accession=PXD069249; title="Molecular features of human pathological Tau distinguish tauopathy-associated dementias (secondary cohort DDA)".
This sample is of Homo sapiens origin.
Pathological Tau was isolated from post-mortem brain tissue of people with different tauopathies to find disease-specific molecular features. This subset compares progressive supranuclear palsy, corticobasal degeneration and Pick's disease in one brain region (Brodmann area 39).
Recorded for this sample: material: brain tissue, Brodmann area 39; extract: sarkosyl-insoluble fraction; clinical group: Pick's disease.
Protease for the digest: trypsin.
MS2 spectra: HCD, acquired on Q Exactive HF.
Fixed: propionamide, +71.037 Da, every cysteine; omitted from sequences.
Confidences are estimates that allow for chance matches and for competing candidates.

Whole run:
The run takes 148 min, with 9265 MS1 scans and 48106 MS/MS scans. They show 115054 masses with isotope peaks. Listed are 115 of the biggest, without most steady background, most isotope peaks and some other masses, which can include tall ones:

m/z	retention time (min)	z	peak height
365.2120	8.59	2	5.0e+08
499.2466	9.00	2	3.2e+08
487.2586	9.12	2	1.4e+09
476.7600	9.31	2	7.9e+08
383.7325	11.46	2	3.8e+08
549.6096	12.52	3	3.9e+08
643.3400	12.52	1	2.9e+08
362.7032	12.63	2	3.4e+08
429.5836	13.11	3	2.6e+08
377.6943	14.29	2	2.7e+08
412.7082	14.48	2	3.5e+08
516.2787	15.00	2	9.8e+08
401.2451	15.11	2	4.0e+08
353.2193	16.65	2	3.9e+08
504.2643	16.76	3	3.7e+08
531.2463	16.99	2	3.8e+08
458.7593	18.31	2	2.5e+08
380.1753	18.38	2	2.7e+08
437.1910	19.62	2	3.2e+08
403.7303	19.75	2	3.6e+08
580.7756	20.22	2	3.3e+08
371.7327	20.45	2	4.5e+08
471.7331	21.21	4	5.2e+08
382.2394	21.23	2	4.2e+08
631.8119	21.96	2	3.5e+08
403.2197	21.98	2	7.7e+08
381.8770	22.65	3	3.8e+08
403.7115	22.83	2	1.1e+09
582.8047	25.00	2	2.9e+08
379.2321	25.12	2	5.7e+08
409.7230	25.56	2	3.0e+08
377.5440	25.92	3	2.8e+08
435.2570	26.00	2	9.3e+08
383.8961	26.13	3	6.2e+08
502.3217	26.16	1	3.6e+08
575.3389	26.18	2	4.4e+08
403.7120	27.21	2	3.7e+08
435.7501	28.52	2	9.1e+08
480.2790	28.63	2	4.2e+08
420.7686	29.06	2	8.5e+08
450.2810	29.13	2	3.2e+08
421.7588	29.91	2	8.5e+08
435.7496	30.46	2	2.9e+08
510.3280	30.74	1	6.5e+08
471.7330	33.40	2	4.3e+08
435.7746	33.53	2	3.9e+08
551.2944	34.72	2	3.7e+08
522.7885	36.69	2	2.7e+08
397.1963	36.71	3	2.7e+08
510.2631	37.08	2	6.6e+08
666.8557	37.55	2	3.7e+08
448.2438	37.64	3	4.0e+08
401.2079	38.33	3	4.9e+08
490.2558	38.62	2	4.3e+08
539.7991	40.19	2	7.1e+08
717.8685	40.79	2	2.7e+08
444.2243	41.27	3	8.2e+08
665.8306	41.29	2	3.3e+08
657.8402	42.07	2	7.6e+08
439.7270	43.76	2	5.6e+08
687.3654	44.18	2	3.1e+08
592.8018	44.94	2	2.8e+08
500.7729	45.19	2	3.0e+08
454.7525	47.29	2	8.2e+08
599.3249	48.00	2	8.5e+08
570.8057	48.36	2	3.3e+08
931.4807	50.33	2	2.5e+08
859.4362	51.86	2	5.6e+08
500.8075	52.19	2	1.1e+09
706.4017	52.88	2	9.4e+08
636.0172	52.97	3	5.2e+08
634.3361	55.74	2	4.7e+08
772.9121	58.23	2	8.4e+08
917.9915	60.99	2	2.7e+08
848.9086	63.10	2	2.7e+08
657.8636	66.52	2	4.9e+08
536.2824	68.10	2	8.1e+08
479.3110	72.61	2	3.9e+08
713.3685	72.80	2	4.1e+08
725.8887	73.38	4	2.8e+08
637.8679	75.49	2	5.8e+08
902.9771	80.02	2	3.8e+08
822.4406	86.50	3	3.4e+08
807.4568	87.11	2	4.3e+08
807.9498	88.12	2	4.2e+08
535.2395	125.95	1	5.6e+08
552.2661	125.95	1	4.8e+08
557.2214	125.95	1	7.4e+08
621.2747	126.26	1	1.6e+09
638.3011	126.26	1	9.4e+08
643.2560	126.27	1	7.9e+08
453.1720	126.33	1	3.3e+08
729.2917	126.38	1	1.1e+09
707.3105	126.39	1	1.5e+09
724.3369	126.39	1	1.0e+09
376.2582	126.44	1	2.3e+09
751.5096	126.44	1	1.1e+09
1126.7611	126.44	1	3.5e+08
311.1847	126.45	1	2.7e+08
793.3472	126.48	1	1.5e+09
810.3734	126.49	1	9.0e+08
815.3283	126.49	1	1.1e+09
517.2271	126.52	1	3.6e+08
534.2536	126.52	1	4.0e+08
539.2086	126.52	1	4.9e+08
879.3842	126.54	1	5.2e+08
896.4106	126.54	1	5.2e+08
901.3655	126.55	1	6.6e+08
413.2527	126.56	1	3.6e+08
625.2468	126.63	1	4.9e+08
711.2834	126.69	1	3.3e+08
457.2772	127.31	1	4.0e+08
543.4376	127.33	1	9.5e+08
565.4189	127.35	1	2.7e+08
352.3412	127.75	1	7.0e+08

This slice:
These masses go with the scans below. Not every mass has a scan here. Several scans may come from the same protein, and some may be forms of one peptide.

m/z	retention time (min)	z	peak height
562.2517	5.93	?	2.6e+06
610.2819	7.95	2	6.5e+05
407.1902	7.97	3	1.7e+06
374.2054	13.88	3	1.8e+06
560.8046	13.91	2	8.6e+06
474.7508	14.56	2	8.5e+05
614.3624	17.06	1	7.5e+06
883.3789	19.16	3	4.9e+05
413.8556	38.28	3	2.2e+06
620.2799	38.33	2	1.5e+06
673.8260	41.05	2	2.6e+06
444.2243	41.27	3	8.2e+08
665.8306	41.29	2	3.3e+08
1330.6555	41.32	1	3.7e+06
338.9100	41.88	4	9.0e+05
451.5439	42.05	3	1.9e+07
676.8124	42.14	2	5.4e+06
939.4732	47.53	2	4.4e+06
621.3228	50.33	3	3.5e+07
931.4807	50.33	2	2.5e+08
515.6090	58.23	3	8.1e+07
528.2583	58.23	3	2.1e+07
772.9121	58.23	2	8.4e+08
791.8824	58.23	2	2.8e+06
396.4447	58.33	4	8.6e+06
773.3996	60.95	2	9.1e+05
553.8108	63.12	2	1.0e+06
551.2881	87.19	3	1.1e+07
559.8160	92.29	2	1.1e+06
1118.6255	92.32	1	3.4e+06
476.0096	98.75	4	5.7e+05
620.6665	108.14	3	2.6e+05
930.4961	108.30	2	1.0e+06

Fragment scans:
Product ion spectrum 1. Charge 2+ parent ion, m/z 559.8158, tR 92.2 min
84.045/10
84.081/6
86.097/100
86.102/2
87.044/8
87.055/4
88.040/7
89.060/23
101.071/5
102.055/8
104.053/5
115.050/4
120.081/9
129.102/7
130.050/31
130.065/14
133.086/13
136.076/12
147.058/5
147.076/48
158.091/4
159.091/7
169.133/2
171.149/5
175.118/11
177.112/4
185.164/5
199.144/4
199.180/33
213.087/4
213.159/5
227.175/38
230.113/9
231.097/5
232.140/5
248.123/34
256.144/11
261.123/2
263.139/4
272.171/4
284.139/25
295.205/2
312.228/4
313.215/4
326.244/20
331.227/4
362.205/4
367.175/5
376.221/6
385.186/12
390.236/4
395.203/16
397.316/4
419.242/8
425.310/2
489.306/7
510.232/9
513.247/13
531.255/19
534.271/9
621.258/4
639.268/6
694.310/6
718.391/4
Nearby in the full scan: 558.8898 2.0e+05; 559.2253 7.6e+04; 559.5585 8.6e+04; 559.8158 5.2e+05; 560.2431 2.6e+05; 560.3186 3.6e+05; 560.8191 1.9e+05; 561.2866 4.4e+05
Peaks accounted for: y1 147.076, y2 248.123, y4 531.255, b2 227.175, b3 326.244, b4 425.310, y1-NH3 130.050, y2-H2O 230.113, y2-NH3 231.097, y4-H2O 513.247, a2 199.180, a4 397.316, int VV-CO 171.149, int LV-CO 185.164, int VV 199.144, int LV 213.159, int PW-CO 256.144, int YP 261.123, int VY 263.139, int PW 284.139, int LVV 312.228, int VVY 362.205, int PWT-H2O 367.175, int PWT 385.186, Imm-Q-NH3 84.045, Imm-L/I 86.097, Imm-Q 101.071, Imm-Y 136.076, Imm-W 159.091
Match: LLVVYPWTQ
Estimated probability: 0.99

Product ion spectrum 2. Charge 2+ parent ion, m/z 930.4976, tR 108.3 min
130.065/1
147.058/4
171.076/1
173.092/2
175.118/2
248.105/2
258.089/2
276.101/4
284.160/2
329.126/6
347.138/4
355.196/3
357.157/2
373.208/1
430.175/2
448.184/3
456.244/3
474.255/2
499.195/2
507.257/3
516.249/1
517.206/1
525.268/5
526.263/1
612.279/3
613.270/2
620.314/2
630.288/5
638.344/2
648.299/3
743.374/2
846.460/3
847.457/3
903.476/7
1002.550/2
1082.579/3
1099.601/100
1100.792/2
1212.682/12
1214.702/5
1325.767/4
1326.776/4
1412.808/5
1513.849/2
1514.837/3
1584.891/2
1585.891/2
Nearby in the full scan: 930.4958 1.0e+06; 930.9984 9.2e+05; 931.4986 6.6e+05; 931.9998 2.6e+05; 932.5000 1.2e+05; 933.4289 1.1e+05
Peaks accounted for: y1 175.118, y6 846.460, y7 903.476, y8 1002.550, y9 1099.601, y10 1212.682, y11 1325.767, y12 1412.808, y13 1513.849, y14 1584.891, b2 276.101, b3 347.138, b4 448.184, b6 648.299, y9-NH3 1082.579, b2-H2O 258.089, b3-H2O 329.126, b4-H2O 430.175, b5-H2O 517.206, b6-H2O 630.288, b7-H2O 743.374, a1 147.058, a2 248.105, int TA 173.092, int ATSL 373.208, y11 isotope 1326.776, y14 isotope 1585.891
Match: CTATSLIPVGPIQWFR
Estimated probability: 0.99

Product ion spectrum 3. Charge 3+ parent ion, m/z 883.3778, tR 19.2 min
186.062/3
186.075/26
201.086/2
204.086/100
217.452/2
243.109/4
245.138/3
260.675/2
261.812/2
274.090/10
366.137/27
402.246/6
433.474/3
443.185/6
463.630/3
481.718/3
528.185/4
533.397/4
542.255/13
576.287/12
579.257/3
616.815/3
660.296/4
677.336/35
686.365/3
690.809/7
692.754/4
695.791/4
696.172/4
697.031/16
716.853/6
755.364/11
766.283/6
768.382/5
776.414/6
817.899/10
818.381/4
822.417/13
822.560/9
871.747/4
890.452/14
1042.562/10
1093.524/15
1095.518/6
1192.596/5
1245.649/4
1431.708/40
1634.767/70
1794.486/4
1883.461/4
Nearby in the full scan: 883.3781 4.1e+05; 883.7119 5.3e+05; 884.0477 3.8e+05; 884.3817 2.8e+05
Peaks accounted for: y3 402.246, y4 576.287, y5 677.336, y6 776.414, y7 890.452, b2 201.086, b4 443.185, b5 542.255, b7 755.364, HexNAc-H2O 186.075, HexNAc 204.086, HexHexNAc 366.137, Hex2HexNAc 528.185, Y1++ 817.899, Y0 1431.708, Y1 1634.767, int NQ 243.109
Match: AENQVN(+1216.42)VTCQVR
Estimated probability: 0.90

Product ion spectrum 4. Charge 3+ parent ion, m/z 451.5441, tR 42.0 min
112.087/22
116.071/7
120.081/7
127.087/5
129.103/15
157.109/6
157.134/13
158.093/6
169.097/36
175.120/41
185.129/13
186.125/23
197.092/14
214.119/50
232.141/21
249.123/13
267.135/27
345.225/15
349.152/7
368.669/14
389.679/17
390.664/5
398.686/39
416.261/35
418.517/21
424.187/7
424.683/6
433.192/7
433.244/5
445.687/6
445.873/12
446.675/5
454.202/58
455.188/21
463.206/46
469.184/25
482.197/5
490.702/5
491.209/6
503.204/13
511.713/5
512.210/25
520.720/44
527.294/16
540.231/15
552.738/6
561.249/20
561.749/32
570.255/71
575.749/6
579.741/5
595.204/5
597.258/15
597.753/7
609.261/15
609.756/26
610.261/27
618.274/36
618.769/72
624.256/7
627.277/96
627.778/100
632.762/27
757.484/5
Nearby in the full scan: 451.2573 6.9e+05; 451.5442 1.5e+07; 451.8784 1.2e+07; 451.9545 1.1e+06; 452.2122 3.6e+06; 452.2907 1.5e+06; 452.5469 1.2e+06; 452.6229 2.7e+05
Peaks accounted for: y1 175.120, y2 232.141, y3 345.225, y4 416.261, y9++ 463.206, y10++ 520.720, y11++ 570.255, y12++ 627.277, b2 214.119, b5 595.204, y1-H2O 157.109, y1-NH3 158.093, y5-H2O 527.294, y9-H2O++ 454.202, y10-H2O++ 511.713, y10-NH3++ 512.210, y11-H2O++ 561.249, y11-NH3++ 561.749, y12-H2O++ 618.274, y12-NH3++ 618.769, b2-NH3 197.092, a2 186.125, precursor-NH3+++ 445.873, int AL-CO 157.134, int AL 185.129, Imm-R-NH3 112.087, y12++ isotope 627.778
Match: VNVDEVGGEALGR with a potassium ion in place of a proton (+37.956 Da); the site is not settled
Estimated probability: 0.90

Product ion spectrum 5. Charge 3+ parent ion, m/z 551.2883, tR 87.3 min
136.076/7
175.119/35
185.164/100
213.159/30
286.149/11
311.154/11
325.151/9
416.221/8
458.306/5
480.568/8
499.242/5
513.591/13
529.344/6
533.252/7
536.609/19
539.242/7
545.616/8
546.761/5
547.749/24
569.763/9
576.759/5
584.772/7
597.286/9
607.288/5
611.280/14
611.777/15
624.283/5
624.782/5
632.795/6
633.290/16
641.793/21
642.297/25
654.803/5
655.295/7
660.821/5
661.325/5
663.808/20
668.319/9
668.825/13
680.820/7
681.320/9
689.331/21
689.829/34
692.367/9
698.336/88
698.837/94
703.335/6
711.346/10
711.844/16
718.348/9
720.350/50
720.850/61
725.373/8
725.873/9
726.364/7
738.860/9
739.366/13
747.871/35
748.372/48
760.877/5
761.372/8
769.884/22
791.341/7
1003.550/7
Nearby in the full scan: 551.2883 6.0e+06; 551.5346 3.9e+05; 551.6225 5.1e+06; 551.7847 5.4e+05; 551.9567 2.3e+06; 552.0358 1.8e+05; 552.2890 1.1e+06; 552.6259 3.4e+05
Peaks accounted for: nothing assigned
Match: none found

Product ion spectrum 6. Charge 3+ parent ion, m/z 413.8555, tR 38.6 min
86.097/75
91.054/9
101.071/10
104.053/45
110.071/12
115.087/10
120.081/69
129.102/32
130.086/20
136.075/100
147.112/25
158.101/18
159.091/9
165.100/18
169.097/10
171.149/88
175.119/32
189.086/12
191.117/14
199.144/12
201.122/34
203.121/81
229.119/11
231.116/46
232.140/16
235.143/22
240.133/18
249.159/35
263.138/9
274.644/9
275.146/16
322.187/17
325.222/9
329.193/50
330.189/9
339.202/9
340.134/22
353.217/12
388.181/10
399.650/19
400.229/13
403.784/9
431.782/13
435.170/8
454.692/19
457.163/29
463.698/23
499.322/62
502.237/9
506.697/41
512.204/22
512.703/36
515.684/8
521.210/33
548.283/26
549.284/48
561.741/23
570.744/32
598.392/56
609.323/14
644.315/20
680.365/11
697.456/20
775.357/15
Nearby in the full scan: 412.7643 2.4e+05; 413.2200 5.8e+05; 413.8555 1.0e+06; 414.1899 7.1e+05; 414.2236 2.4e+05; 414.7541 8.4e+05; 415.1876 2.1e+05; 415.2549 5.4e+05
Peaks accounted for: y1 147.112, y6 644.315, y7 775.357, y7++ 388.181, y9++ 521.210, y10++ 570.744, b2 199.144, y1-H2O 129.102, y1-NH3 130.086, y9-H2O++ 512.204, y10-H2O++ 561.741, a2 171.149, Imm-L/I 86.097, Imm-M 104.053, Imm-H 110.071
Match: VVDLMAHMASK with a calcium ion in place of two protons (+37.947 Da) (unlocalised)
Estimated probability: 0.90

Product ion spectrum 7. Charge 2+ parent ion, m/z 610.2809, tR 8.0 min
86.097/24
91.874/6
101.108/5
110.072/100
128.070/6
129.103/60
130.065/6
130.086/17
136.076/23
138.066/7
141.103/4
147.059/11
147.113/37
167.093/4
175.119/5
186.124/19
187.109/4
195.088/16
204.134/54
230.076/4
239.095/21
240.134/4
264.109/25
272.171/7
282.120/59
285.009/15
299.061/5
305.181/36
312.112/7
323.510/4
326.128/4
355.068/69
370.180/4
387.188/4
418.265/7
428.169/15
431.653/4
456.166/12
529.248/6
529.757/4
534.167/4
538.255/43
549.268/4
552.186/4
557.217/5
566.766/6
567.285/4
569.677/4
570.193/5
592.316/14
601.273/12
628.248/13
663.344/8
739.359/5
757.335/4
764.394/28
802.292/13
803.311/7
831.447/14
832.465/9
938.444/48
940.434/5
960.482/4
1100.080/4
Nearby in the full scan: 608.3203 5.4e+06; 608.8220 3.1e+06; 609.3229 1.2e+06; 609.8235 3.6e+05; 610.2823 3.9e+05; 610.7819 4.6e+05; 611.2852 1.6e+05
Peaks accounted for: y1 147.113, y2 204.134, y3 305.181, y4 418.265, y5 592.316, y6 663.344, y7 764.394, y8 938.444, y9++ 538.255, y10++ 566.766, b3 282.120, b4 456.166, b5 557.217, b6 628.248, b7 802.292, y1-H2O 129.103, y1-NH3 130.086, y2-H2O 186.124, y2-NH3 187.109, y9-H2O++ 529.248, b3-H2O 264.109, a4 428.169, precursor-H2O++ 601.273, int GH-CO 167.093, int GH 195.088, int HC 312.112, Imm-L/I 86.097, Imm-K 101.108, Imm-H 110.072
Match: SGHCTACLTGK
Estimated probability: 0.99

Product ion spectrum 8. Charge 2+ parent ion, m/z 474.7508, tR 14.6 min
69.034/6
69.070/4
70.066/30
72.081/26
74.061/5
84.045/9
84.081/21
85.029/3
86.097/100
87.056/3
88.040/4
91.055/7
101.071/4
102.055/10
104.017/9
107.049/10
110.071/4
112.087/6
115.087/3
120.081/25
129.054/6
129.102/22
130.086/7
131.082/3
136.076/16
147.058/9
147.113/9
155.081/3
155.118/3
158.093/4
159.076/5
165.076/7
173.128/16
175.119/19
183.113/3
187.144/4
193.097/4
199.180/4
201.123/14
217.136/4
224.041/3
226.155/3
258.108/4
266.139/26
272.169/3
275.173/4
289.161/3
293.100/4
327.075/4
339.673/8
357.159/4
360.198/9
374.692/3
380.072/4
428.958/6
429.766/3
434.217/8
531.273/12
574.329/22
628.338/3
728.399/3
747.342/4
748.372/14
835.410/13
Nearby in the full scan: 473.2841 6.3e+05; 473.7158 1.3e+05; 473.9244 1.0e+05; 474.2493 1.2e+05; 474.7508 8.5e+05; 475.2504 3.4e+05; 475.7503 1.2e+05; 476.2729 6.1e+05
Peaks accounted for: y1 175.119, y2 289.161, y3 360.198, y5 574.329, y6 748.372, y6++ 374.692, y7 835.410, b2 201.123, y1-NH3 158.093, b2-H2O 183.113, b3-H2O 357.159, a2 173.128, Imm-T 74.061, Imm-L/I 86.097, Imm-N 87.056, Imm-R-NH3 112.087
Match: ISCTIANR
Estimated probability: 0.99

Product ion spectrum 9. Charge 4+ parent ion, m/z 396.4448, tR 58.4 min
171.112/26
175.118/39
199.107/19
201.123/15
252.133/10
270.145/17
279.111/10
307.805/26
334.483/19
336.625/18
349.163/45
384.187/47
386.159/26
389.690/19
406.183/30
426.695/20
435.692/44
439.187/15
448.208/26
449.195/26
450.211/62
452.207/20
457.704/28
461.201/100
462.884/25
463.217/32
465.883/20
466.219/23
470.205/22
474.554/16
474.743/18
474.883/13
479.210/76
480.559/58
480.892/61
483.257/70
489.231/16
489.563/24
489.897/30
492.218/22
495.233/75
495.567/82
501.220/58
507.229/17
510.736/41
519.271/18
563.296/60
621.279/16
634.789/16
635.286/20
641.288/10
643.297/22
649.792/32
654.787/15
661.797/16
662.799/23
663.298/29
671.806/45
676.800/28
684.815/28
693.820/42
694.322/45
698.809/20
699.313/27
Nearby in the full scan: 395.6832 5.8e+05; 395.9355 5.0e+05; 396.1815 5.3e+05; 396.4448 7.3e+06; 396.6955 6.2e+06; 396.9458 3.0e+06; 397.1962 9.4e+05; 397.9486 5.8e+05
Peaks accounted for: y1 175.118, y2 349.163, y3 450.211, y4 563.296, y7++ 457.704, y8++ 501.220, y11++ 643.297, y12++ 693.820, b5 483.257, y7-NH3++ 449.195, y8-H2O++ 492.218, y11-NH3++ 634.789, y12-H2O++ 684.815, int PTA-H2O 252.133, int PTA 270.145, int PTAN 384.187, y11-NH3++ isotope 635.286, y12++ isotope 694.322
Match: VPTANVSVVDLTCR with a calcium ion in place of two protons (+37.947 Da); the site is not settled
Estimated probability: 0.90

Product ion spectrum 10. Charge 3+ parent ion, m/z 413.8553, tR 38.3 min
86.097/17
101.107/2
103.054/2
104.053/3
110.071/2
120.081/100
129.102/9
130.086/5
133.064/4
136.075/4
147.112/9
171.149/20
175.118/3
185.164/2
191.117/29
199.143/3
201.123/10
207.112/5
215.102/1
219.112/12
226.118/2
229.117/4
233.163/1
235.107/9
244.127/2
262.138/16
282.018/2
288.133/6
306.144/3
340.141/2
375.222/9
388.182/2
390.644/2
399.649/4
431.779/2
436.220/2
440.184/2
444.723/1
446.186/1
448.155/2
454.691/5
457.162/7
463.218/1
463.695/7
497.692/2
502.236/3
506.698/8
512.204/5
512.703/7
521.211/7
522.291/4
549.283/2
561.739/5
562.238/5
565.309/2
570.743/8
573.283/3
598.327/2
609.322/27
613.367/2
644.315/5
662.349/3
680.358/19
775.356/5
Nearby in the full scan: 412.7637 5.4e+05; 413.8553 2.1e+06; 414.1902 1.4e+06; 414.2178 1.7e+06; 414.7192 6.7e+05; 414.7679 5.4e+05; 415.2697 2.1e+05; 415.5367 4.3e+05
Same precursor as scan 6 and at about the same time. Recurring here: that scan's b2, y1, y6, y7, y7++, y9++ and y10++.
Peaks accounted for: y1 147.112, y4 436.220, y5 573.283, y6 644.315, y7 775.356, y7++ 388.182, y8++ 444.723, y9++ 521.211, y10++ 570.743, b2 199.143, y1-H2O 129.102, y1-NH3 130.086, y9-H2O++ 512.204, y10-H2O++ 561.739, a2 171.149, int MAH 340.141, Imm-L/I 86.097, Imm-K 101.107, Imm-M 104.053, Imm-H 110.071, y10-H2O++ isotope 562.238
Match: VVDLMAHMASK + a calcium ion in place of two protons (+37.947 Da) (site open)
Estimated probability: 0.90

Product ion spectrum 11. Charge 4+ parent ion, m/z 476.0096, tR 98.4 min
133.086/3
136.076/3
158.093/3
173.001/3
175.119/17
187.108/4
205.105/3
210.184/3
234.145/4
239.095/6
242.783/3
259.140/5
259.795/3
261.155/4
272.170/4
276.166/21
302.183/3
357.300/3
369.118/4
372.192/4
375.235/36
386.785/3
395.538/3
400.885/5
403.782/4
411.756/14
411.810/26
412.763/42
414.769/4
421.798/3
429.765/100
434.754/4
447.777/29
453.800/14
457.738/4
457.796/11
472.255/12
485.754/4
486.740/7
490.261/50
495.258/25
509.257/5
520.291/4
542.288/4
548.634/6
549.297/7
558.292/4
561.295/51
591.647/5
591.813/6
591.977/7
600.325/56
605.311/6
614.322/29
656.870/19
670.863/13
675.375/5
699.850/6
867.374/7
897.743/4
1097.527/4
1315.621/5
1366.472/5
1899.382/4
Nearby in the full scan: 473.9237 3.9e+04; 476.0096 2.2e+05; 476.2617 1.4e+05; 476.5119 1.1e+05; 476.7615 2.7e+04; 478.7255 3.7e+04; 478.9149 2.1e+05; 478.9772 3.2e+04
Peaks accounted for: nothing assigned
Match: unknown

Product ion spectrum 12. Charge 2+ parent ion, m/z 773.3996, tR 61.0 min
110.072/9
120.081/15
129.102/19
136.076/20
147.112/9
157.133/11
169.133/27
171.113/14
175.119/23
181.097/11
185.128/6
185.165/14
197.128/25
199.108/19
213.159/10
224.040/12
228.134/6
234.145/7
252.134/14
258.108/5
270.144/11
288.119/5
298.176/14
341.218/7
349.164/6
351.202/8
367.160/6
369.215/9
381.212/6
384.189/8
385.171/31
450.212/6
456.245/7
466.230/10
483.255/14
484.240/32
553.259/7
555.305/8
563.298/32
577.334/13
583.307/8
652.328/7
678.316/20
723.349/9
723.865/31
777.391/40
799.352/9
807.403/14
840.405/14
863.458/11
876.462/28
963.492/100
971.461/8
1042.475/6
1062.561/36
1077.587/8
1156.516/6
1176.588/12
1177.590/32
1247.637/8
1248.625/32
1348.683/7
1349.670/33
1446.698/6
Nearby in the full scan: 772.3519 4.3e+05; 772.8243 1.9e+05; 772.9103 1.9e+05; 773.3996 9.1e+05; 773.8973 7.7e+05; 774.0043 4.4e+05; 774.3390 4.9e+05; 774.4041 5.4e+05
Relative to scan 9, the neutral mass is about 36.97 Da lighter. Recurring here: scan 9's y1, y2, y3 and y4.
Peaks accounted for: y1 175.119, y2 349.164, y3 450.212, y4 563.298, y5 678.316, y6 777.391, y7 876.462, y8 963.492, y9 1062.561, y10 1177.590, y11 1248.625, y12 1349.670, y13++ 723.865, b2 197.128, b3 298.176, b4 369.215, b5 484.240, b6 583.307, b4-H2O 351.202, b5-H2O 466.230, b7-H2O 652.328, a2 169.133, a4 341.218, a5 456.245, int PT-CO 171.113, int PT-H2O 181.097, int PT 199.108, int PTA-H2O 252.134, int PTA 270.144, int TAN(+0.98) 288.119, int PTAN(+0.98) 385.171
Match: VPTAN(+0.98)VSVVDLTCR
Estimated probability: 0.99

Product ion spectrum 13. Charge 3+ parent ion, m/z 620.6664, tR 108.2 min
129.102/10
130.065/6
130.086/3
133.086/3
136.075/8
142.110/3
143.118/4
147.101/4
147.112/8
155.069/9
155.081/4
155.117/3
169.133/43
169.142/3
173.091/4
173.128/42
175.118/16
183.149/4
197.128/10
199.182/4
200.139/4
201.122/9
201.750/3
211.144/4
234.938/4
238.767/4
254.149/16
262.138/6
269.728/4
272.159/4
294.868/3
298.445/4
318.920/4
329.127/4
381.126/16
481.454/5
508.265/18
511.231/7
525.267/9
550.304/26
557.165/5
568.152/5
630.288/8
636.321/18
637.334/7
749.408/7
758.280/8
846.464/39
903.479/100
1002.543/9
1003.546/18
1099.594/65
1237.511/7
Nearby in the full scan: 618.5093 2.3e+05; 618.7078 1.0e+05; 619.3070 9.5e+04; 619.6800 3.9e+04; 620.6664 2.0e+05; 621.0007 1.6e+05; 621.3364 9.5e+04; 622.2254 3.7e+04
The same neutral mass as scan 2, in a different charge state and at about the same time. The peaks in common include scan 2's y1, y6, y7, y8 and y9.
Peaks accounted for: y1 175.118, y3 508.265, y4 636.321, y5 749.408, y6 846.464, y7 903.479, y8 1002.543, y9 1099.594, y9++ 550.304, b3-H2O 329.127, b6-H2O 630.288, int GP 155.081, int PV-CO 169.133, int TA 173.091, int SL-CO 173.128, int IP-CO 183.149, int PV 197.128, int SL 201.122, int IP 211.144, int PVG 254.149
Match: CTATSLIPVGPIQWFR
Estimated probability: 0.99

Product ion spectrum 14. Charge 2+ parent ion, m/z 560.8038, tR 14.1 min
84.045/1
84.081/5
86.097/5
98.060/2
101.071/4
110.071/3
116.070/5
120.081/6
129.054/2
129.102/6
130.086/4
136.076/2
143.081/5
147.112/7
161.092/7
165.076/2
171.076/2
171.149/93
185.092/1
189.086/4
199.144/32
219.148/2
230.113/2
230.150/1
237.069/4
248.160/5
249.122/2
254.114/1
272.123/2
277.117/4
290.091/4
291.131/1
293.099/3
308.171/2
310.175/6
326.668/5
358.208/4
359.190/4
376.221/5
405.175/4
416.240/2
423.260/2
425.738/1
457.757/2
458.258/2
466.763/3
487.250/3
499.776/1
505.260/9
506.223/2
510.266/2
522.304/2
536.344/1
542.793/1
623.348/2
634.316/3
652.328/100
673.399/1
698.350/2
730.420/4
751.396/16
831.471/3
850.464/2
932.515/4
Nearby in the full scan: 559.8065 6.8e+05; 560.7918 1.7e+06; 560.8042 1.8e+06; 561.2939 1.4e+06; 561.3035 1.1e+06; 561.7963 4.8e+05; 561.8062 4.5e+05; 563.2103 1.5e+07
Peaks accounted for: y1 147.112, y2 310.175, y3 423.260, y4 536.344, y5 673.399, y6 730.420, y7 831.471, y7++ 416.240, y8 932.515, y8++ 466.763, b2 189.086, b7 698.350, y1-H2O 129.102, y1-NH3 130.086, y8-H2O++ 457.757, b2-H2O 171.076, b3-H2O 272.123, a2 161.092, Imm-K-NH3 84.081, Imm-L/I 86.097, Imm-H 110.071, Imm-Y 136.076, y8-H2O++ isotope 458.258
Match: STTTGHLIYK
Estimated probability: 0.99

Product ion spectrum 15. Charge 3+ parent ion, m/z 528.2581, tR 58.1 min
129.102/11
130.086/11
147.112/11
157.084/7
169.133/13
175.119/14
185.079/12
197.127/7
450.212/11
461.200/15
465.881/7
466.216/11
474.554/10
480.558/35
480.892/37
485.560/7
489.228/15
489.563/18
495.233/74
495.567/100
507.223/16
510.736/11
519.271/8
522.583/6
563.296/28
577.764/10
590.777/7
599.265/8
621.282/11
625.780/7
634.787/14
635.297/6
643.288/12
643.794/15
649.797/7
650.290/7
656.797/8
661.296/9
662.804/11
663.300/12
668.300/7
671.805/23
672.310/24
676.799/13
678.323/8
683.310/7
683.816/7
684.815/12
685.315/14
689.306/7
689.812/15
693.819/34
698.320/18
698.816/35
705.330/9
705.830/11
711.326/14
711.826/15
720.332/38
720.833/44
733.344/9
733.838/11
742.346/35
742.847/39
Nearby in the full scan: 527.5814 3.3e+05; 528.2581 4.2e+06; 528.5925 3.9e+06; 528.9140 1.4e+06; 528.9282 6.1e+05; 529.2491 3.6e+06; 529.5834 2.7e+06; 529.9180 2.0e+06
Peaks accounted for: y1 175.119, y3 450.212, y4 563.296, y12++ 693.819, y13++ 742.346, y13+++ 495.233, b2 197.127, y10-NH3++ 599.265, y11-NH3++ 634.787, y12-H2O++ 684.815, y13-H2O++ 733.344, y13-NH3++ 733.838, a2 169.133, precursor-NH3+++ 522.583, y13+++ isotope 495.567, y12-H2O++ isotope 685.315, y13++ isotope 742.847
Match: VPTANVSVVDLTCR with a calcium ion in place of two protons (+37.947 Da) (unlocalised)
Estimated probability: 0.40

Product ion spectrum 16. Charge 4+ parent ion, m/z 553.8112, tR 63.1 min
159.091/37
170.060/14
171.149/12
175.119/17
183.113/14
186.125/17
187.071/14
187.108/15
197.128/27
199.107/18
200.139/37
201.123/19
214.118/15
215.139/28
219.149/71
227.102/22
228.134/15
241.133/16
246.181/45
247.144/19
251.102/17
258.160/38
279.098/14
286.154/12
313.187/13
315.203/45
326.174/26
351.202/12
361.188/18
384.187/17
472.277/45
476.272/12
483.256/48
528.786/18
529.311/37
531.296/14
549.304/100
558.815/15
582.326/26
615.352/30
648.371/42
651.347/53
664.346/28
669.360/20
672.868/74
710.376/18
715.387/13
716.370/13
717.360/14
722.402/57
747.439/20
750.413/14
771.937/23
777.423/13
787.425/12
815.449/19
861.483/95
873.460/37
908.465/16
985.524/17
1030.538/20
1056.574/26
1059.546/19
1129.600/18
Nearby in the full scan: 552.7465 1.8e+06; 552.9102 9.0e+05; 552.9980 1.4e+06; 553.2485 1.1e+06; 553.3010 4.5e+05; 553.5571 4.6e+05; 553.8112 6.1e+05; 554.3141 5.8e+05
Peaks accounted for: y3 315.203, y9++ 558.815, y10++ 615.352, y11++ 672.868, y12++ 722.402, y13++ 771.937, y14++ 815.449, y19++ 1056.574, b2 197.128, b5 483.256, b6 582.326, b7 669.360, y2-H2O 200.139, y2-NH3 201.123, y11-NH3++ 664.346, b4-H2O 351.202, b7-H2O 651.347, b8-H2O 750.413, precursor-NH3++++ 549.304, int PTAN 384.187
Match: VPTANVSVVDLTCRLEKPAK picked at isotope +1
Estimated probability: 0.99

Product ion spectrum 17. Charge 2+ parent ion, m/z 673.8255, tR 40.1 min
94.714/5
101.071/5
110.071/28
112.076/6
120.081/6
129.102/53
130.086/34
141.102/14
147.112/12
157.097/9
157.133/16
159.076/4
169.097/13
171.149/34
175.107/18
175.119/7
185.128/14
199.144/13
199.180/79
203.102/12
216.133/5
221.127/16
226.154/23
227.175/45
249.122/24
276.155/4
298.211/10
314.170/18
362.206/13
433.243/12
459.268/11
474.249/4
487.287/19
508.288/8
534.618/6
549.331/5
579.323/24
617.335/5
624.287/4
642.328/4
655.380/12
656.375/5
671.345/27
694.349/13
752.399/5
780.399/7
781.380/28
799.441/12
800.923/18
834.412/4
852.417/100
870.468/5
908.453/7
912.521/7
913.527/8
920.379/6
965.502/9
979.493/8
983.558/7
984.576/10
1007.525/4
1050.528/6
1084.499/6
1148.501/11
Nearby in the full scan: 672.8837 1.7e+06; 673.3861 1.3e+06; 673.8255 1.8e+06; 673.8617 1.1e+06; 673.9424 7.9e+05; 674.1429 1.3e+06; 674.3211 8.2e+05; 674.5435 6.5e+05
Peaks accounted for: y2 276.155, y8 920.379, y10 1148.501, y11++ 624.287, b2 199.144, b3 314.170, y10-CH4SO 1084.499, a2 171.149, Imm-H 110.071
Match: VVDLM(+15.99)AHMASKE
Estimated probability: 0.50
Alternative assignments: VVDLMAHM(+15.99)ASKE 0.40

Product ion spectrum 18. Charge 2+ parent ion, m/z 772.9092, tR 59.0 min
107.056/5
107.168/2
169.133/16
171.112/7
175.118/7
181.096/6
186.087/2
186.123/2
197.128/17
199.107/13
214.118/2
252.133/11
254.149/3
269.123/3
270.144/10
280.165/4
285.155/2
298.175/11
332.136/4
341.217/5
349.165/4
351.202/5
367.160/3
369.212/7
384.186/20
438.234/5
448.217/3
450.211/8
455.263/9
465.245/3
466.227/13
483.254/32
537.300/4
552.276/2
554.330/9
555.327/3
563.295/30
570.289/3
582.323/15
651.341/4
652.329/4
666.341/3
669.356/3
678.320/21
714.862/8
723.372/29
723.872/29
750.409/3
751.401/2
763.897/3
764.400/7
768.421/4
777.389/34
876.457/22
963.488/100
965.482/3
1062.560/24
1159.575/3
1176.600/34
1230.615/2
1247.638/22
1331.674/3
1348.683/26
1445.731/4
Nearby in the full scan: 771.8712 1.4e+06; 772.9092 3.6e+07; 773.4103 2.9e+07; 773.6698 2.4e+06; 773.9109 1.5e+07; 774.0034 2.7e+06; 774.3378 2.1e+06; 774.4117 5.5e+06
Compared with scan 12, this peptide measures about 0.98 Da lighter. Shared peaks include scan 12's y2, y3, y4, y5, y6, y7, y8 and y9. Moved by the same mass: that scan's b5 to 483.254, b6 to 582.323, y10 to 1176.600, y11 to 1247.638, y12 to 1348.683.
Peaks accounted for: y1 175.118, y2 349.165, y3 450.211, y4 563.295, y5 678.320, y6 777.389, y7 876.457, y8 963.488, y9 1062.560, y10 1176.600, y11 1247.638, y12 1348.683, y13 1445.731, y13++ 723.372, b2 197.128, b3 298.175, b4 369.212, b5 483.254, b6 582.323, b7 669.356, b8 768.421, y2-NH3 332.136, y10-NH3 1159.575, y11-NH3 1230.615, y13-NH3++ 714.862, b3-H2O 280.165, b4-H2O 351.202, b5-H2O 465.245, b5-NH3 466.227, b7-H2O 651.341, b7-NH3 652.329, b8-H2O 750.409, b8-NH3 751.401, b10-NH3 965.482, a2 169.133, a4 341.217, a5 455.263, a6 554.330, precursor-H2O++ 763.897, precursor-NH3++ 764.400, int PT-CO 171.112, int PT-H2O 181.096, int AN 186.087, int NV-CO 186.123, int PT 199.107, int NV 214.118, int PTA-H2O 252.133, int PTA 270.144, int ANV 285.155, int PTAN 384.186, int PTANVS 570.289, y13++ isotope 723.872
Match: VPTANVSVVDLTCR
Estimated probability: 0.99

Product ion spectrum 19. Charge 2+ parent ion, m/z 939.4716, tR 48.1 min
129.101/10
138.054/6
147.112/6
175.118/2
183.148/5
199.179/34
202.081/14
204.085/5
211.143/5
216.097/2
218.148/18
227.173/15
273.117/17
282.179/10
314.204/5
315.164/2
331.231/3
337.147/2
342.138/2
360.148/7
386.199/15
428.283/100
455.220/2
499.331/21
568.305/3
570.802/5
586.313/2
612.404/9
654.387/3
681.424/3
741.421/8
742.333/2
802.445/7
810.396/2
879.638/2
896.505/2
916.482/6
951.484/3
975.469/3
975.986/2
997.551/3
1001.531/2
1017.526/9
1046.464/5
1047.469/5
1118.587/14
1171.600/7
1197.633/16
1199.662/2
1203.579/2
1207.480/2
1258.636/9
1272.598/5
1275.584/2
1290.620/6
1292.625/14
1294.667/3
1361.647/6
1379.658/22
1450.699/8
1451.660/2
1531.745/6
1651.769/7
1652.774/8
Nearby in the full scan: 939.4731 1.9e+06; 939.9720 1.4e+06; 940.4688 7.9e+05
Peaks accounted for: nothing assigned
Match: no peptide assigned

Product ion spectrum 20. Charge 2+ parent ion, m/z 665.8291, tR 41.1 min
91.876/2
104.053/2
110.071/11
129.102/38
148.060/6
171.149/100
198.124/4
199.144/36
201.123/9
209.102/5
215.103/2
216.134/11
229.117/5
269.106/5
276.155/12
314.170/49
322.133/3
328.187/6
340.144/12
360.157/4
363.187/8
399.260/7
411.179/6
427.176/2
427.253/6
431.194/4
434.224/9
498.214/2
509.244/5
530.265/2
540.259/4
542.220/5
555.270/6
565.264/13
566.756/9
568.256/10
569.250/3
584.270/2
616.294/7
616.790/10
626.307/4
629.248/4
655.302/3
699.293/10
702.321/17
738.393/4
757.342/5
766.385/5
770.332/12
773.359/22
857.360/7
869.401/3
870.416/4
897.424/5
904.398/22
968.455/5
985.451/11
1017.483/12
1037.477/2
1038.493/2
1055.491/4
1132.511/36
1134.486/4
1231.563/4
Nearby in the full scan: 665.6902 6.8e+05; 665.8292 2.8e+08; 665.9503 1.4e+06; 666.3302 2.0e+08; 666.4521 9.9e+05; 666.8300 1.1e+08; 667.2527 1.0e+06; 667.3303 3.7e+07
Compared with scan 6, this peptide measures about 91.10 Da heavier. Shared peaks include that scan's b2. Shifted by that mass, divided by the ion's charge: scan 6's y9++ to 566.756 (y10++ here), y10++ to 616.294 (y11++ here).
Peaks accounted for: y1 148.060, y2 276.155, y3 363.187, y4 434.224, y5 565.264, y6 702.321, y7 773.359, y8 904.398, y9 1017.483, y9++ 509.244, y10 1132.511, y10++ 566.756, y11++ 616.294, b2 199.144, b3 314.170, b4 427.253, b7 766.385, b8 897.424, b10 1055.491, a2 171.149, a4 399.260, a7 738.393, int SK-H2O 198.124, int DL-CO 201.123, int AH 209.102, int VD 215.103, int SK 216.134, int DL 229.117, int HM 269.106, int VDL 328.187, int MAH 340.144, int DLM 360.157, int AHMA 411.179, int HMAS 427.176, int DLMA 431.194, Imm-M 104.053, Imm-H 110.071, y11++ isotope 616.790
Match: VVDLMAHMASKE
Estimated probability: 0.99

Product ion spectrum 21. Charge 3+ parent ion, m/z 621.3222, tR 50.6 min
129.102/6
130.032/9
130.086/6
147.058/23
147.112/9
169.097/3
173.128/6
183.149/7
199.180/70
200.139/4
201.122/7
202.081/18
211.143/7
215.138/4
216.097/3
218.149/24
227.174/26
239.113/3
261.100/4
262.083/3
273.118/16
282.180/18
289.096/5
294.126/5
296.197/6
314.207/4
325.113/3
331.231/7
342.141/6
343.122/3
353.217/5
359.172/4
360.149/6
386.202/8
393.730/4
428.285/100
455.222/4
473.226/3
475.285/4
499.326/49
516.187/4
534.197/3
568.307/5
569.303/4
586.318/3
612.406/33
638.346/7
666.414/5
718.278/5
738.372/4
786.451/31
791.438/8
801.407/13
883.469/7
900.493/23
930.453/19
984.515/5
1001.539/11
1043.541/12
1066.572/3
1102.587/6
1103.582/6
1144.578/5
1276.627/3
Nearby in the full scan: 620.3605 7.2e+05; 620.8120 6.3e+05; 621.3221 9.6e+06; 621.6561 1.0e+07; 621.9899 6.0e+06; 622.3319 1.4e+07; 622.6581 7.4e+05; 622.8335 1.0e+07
Peaks accounted for: y1 147.112, y2 218.149, y3 331.231, y4 428.285, y5 499.326, y6 612.406, y7 786.451, y7++ 393.730, y8 900.493, y9 1001.539, y10 1102.587, y11 1276.627, b2 227.174, b3 314.207, b6 586.318, y1-H2O 129.102, y1-NH3 130.086, y2-H2O 200.139, y2-NH3 201.122, y8-NH3 883.469, y9-NH3 984.515, b3-H2O 296.197, b6-H2O 568.307, a2 199.180, int AP 169.097, int PL-CO 183.149, int SN 202.081, int PL 211.143, int TN 216.097, int NC-CO 261.100, int SC 262.083, int SNA 273.118, int LAP 282.180, int NC 289.096, int APLA 353.217, int CLA 359.172, int SNAS 360.149, int ISNA 386.202, y10 isotope 1103.582
Match: IISNASCTTNCLAPLAK
Estimated probability: 0.99

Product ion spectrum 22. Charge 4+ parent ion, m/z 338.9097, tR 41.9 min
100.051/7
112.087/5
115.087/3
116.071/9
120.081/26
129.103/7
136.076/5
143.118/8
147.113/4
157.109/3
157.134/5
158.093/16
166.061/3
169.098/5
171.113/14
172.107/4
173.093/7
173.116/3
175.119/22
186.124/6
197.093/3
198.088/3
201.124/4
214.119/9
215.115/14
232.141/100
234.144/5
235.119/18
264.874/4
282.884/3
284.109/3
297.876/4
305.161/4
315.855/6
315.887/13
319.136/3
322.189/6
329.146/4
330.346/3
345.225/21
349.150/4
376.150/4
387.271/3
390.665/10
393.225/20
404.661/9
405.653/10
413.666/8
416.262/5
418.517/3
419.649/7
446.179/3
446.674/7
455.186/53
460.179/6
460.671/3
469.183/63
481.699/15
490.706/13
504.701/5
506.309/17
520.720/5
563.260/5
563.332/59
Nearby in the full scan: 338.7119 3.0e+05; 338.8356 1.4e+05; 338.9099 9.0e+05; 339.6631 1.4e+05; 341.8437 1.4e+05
Same neutral mass as scan 4, in a different charge state and at about the same time. A modification may sit on another residue here, which would move the fragments between the two sites. Shared peaks include scan 4's b2, y1, y2, y3, y4 and y10++.
Peaks accounted for: y1 175.119, y2 232.141, y3 345.225, y3++ 173.116, y4 416.262, y10++ 520.720, b2 214.119, y1-H2O 157.109, y1-NH3 158.093, y2-NH3 215.115, b2-NH3 197.093, a2 186.124, int NVD 329.146, Imm-R-NH3 112.087
Match: VNVDEVGGEALGR + a calcium ion in place of two protons (+37.947 Da) (site open)
Estimated probability: 0.90

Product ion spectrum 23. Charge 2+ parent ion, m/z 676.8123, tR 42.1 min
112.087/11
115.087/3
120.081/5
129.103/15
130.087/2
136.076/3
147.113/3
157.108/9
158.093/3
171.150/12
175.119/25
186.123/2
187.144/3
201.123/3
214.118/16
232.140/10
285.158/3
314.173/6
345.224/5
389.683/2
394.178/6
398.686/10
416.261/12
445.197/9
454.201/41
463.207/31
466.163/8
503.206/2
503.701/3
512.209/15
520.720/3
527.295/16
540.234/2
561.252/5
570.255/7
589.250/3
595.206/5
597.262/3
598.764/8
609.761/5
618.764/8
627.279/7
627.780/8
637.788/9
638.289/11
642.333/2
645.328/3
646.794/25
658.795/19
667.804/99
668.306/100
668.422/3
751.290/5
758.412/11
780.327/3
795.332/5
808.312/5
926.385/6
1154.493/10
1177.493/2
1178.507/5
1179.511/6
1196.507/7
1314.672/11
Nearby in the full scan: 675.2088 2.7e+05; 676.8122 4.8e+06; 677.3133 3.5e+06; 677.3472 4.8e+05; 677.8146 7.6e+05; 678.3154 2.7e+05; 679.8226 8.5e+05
Same neutral mass as scan 4, in a different charge state and at about the same time. A modification may sit on another residue here, which would move the fragments between the two sites. Recurring here: scan 4's b5, y1, y2, y3, y4, y10++, y11++ and y12++.
Peaks accounted for: y1 175.119, y2 232.140, y3 345.224, y4 416.261, y8 758.412, y10++ 520.720, y11++ 570.255, y12++ 627.279, b2 214.118, b4 466.163, b5 595.206, b7 751.290, b8 808.312, b12 1178.507, y1-H2O 157.108, y1-NH3 158.093, y5-H2O 527.295, y7-NH3 642.333, y10-NH3++ 512.209, y11-H2O++ 561.252, y12-NH3++ 618.764, a2 186.123, a8 780.327, precursor-H2O++ 667.804, precursor-NH3++ 668.306, Imm-R-NH3 112.087, y12++ isotope 627.780, b12 isotope 1179.511
Match: VNVDEVGGEALGR with a potassium ion in place of a proton (+37.956 Da) (unlocalised)
Estimated probability: 0.90

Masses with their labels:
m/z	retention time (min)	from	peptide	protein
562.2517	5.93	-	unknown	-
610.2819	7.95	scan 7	SGHCTACLTGK	PPAT
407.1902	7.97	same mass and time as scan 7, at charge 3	SGHCTACLTGK	PPAT
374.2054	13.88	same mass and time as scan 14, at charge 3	STTTGHLIYK	EEF1A2 (or a close relative)
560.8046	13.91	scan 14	STTTGHLIYK	EEF1A2 (or a close relative)
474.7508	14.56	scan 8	ISCTIANR	FN1
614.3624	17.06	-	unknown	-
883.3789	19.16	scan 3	AENQVN(+1216.42)VTCQVR	SIRPA (or a close relative)
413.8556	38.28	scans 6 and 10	VVDLMAHMASK with a calcium ion in place of two protons (+37.947 Da); the site is not settled	GAPDH
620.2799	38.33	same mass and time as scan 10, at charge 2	VVDLMAHMASK + a calcium ion in place of two protons (+37.947 Da) (site open)	GAPDH
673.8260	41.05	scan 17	VVDLM(+15.99)AHMASKE (site uncertain)	GAPDH
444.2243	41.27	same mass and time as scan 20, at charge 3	VVDLMAHMASKE	GAPDH
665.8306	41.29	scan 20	VVDLMAHMASKE	GAPDH
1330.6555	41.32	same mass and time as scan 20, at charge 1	VVDLMAHMASKE	GAPDH
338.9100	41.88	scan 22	VNVDEVGGEALGR plus a calcium ion in place of two protons (+37.947 Da), site not determined	HBB (or a close relative)
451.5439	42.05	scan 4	VNVDEVGGEALGR with a potassium ion in place of a proton (+37.956 Da) (unlocalised)	HBB (or a close relative)
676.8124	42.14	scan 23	VNVDEVGGEALGR + a potassium ion in place of a proton (+37.956 Da) (site open)	HBB (or a close relative)
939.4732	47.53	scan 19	unknown	-
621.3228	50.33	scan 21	IISNASCTTNCLAPLAK	GAPDH
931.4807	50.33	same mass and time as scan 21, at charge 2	IISNASCTTNCLAPLAK	GAPDH
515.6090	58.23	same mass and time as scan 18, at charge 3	VPTANVSVVDLTCR	GAPDH
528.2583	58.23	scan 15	VPTANVSVVDLTCR, carrying a calcium ion in place of two protons (+37.947 Da) at an undetermined site (only a guess)	GAPDH, if the peptide is right
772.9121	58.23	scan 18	VPTANVSVVDLTCR	GAPDH
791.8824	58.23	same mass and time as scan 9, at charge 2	VPTANVSVVDLTCR with a calcium ion in place of two protons (+37.947 Da) (unlocalised)	GAPDH
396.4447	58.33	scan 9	VPTANVSVVDLTCR + a calcium ion in place of two protons (+37.947 Da) (site open)	GAPDH
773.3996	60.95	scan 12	VPTAN(+0.98)VSVVDLTCR	GAPDH
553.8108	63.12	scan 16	VPTANVSVVDLTCRLEKPAK picked at isotope +1	GAPDH
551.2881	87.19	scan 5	unknown	-
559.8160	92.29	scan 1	LLVVYPWTQ	HBB (or a close relative)
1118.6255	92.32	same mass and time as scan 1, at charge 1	LLVVYPWTQ	HBB (or a close relative)
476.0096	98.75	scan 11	unknown	-
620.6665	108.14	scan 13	CTATSLIPVGPIQWFR	SIRPA
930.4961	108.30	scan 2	CTATSLIPVGPIQWFR	SIRPA

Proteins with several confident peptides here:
- Scans 1, 4, 22 and 23: 2 peptides of Hemoglobin subunit beta (HBB, P68871). These scans cover residues 19-40 of its 147 residues. 1 of the peptides could also come from a close relative.
- Scans 2, 3 and 13: 2 peptides of Tyrosine-protein phosphatase non-receptor type substrate 1 (SIRPA, P78324). These scans cover residues 55-70 and 265-276 of its 504 residues. 1 of the peptides could also come from a close relative.
- Scans 6, 9, 10, 12, 16, 17, 18, 20 and 21: 5 peptides of Glyceraldehyde-3-phosphate dehydrogenase (GAPDH, P04406). These scans cover residues 146-162, 235-254 and 324-335 of its 335 residues. Scan 15 may belong here too.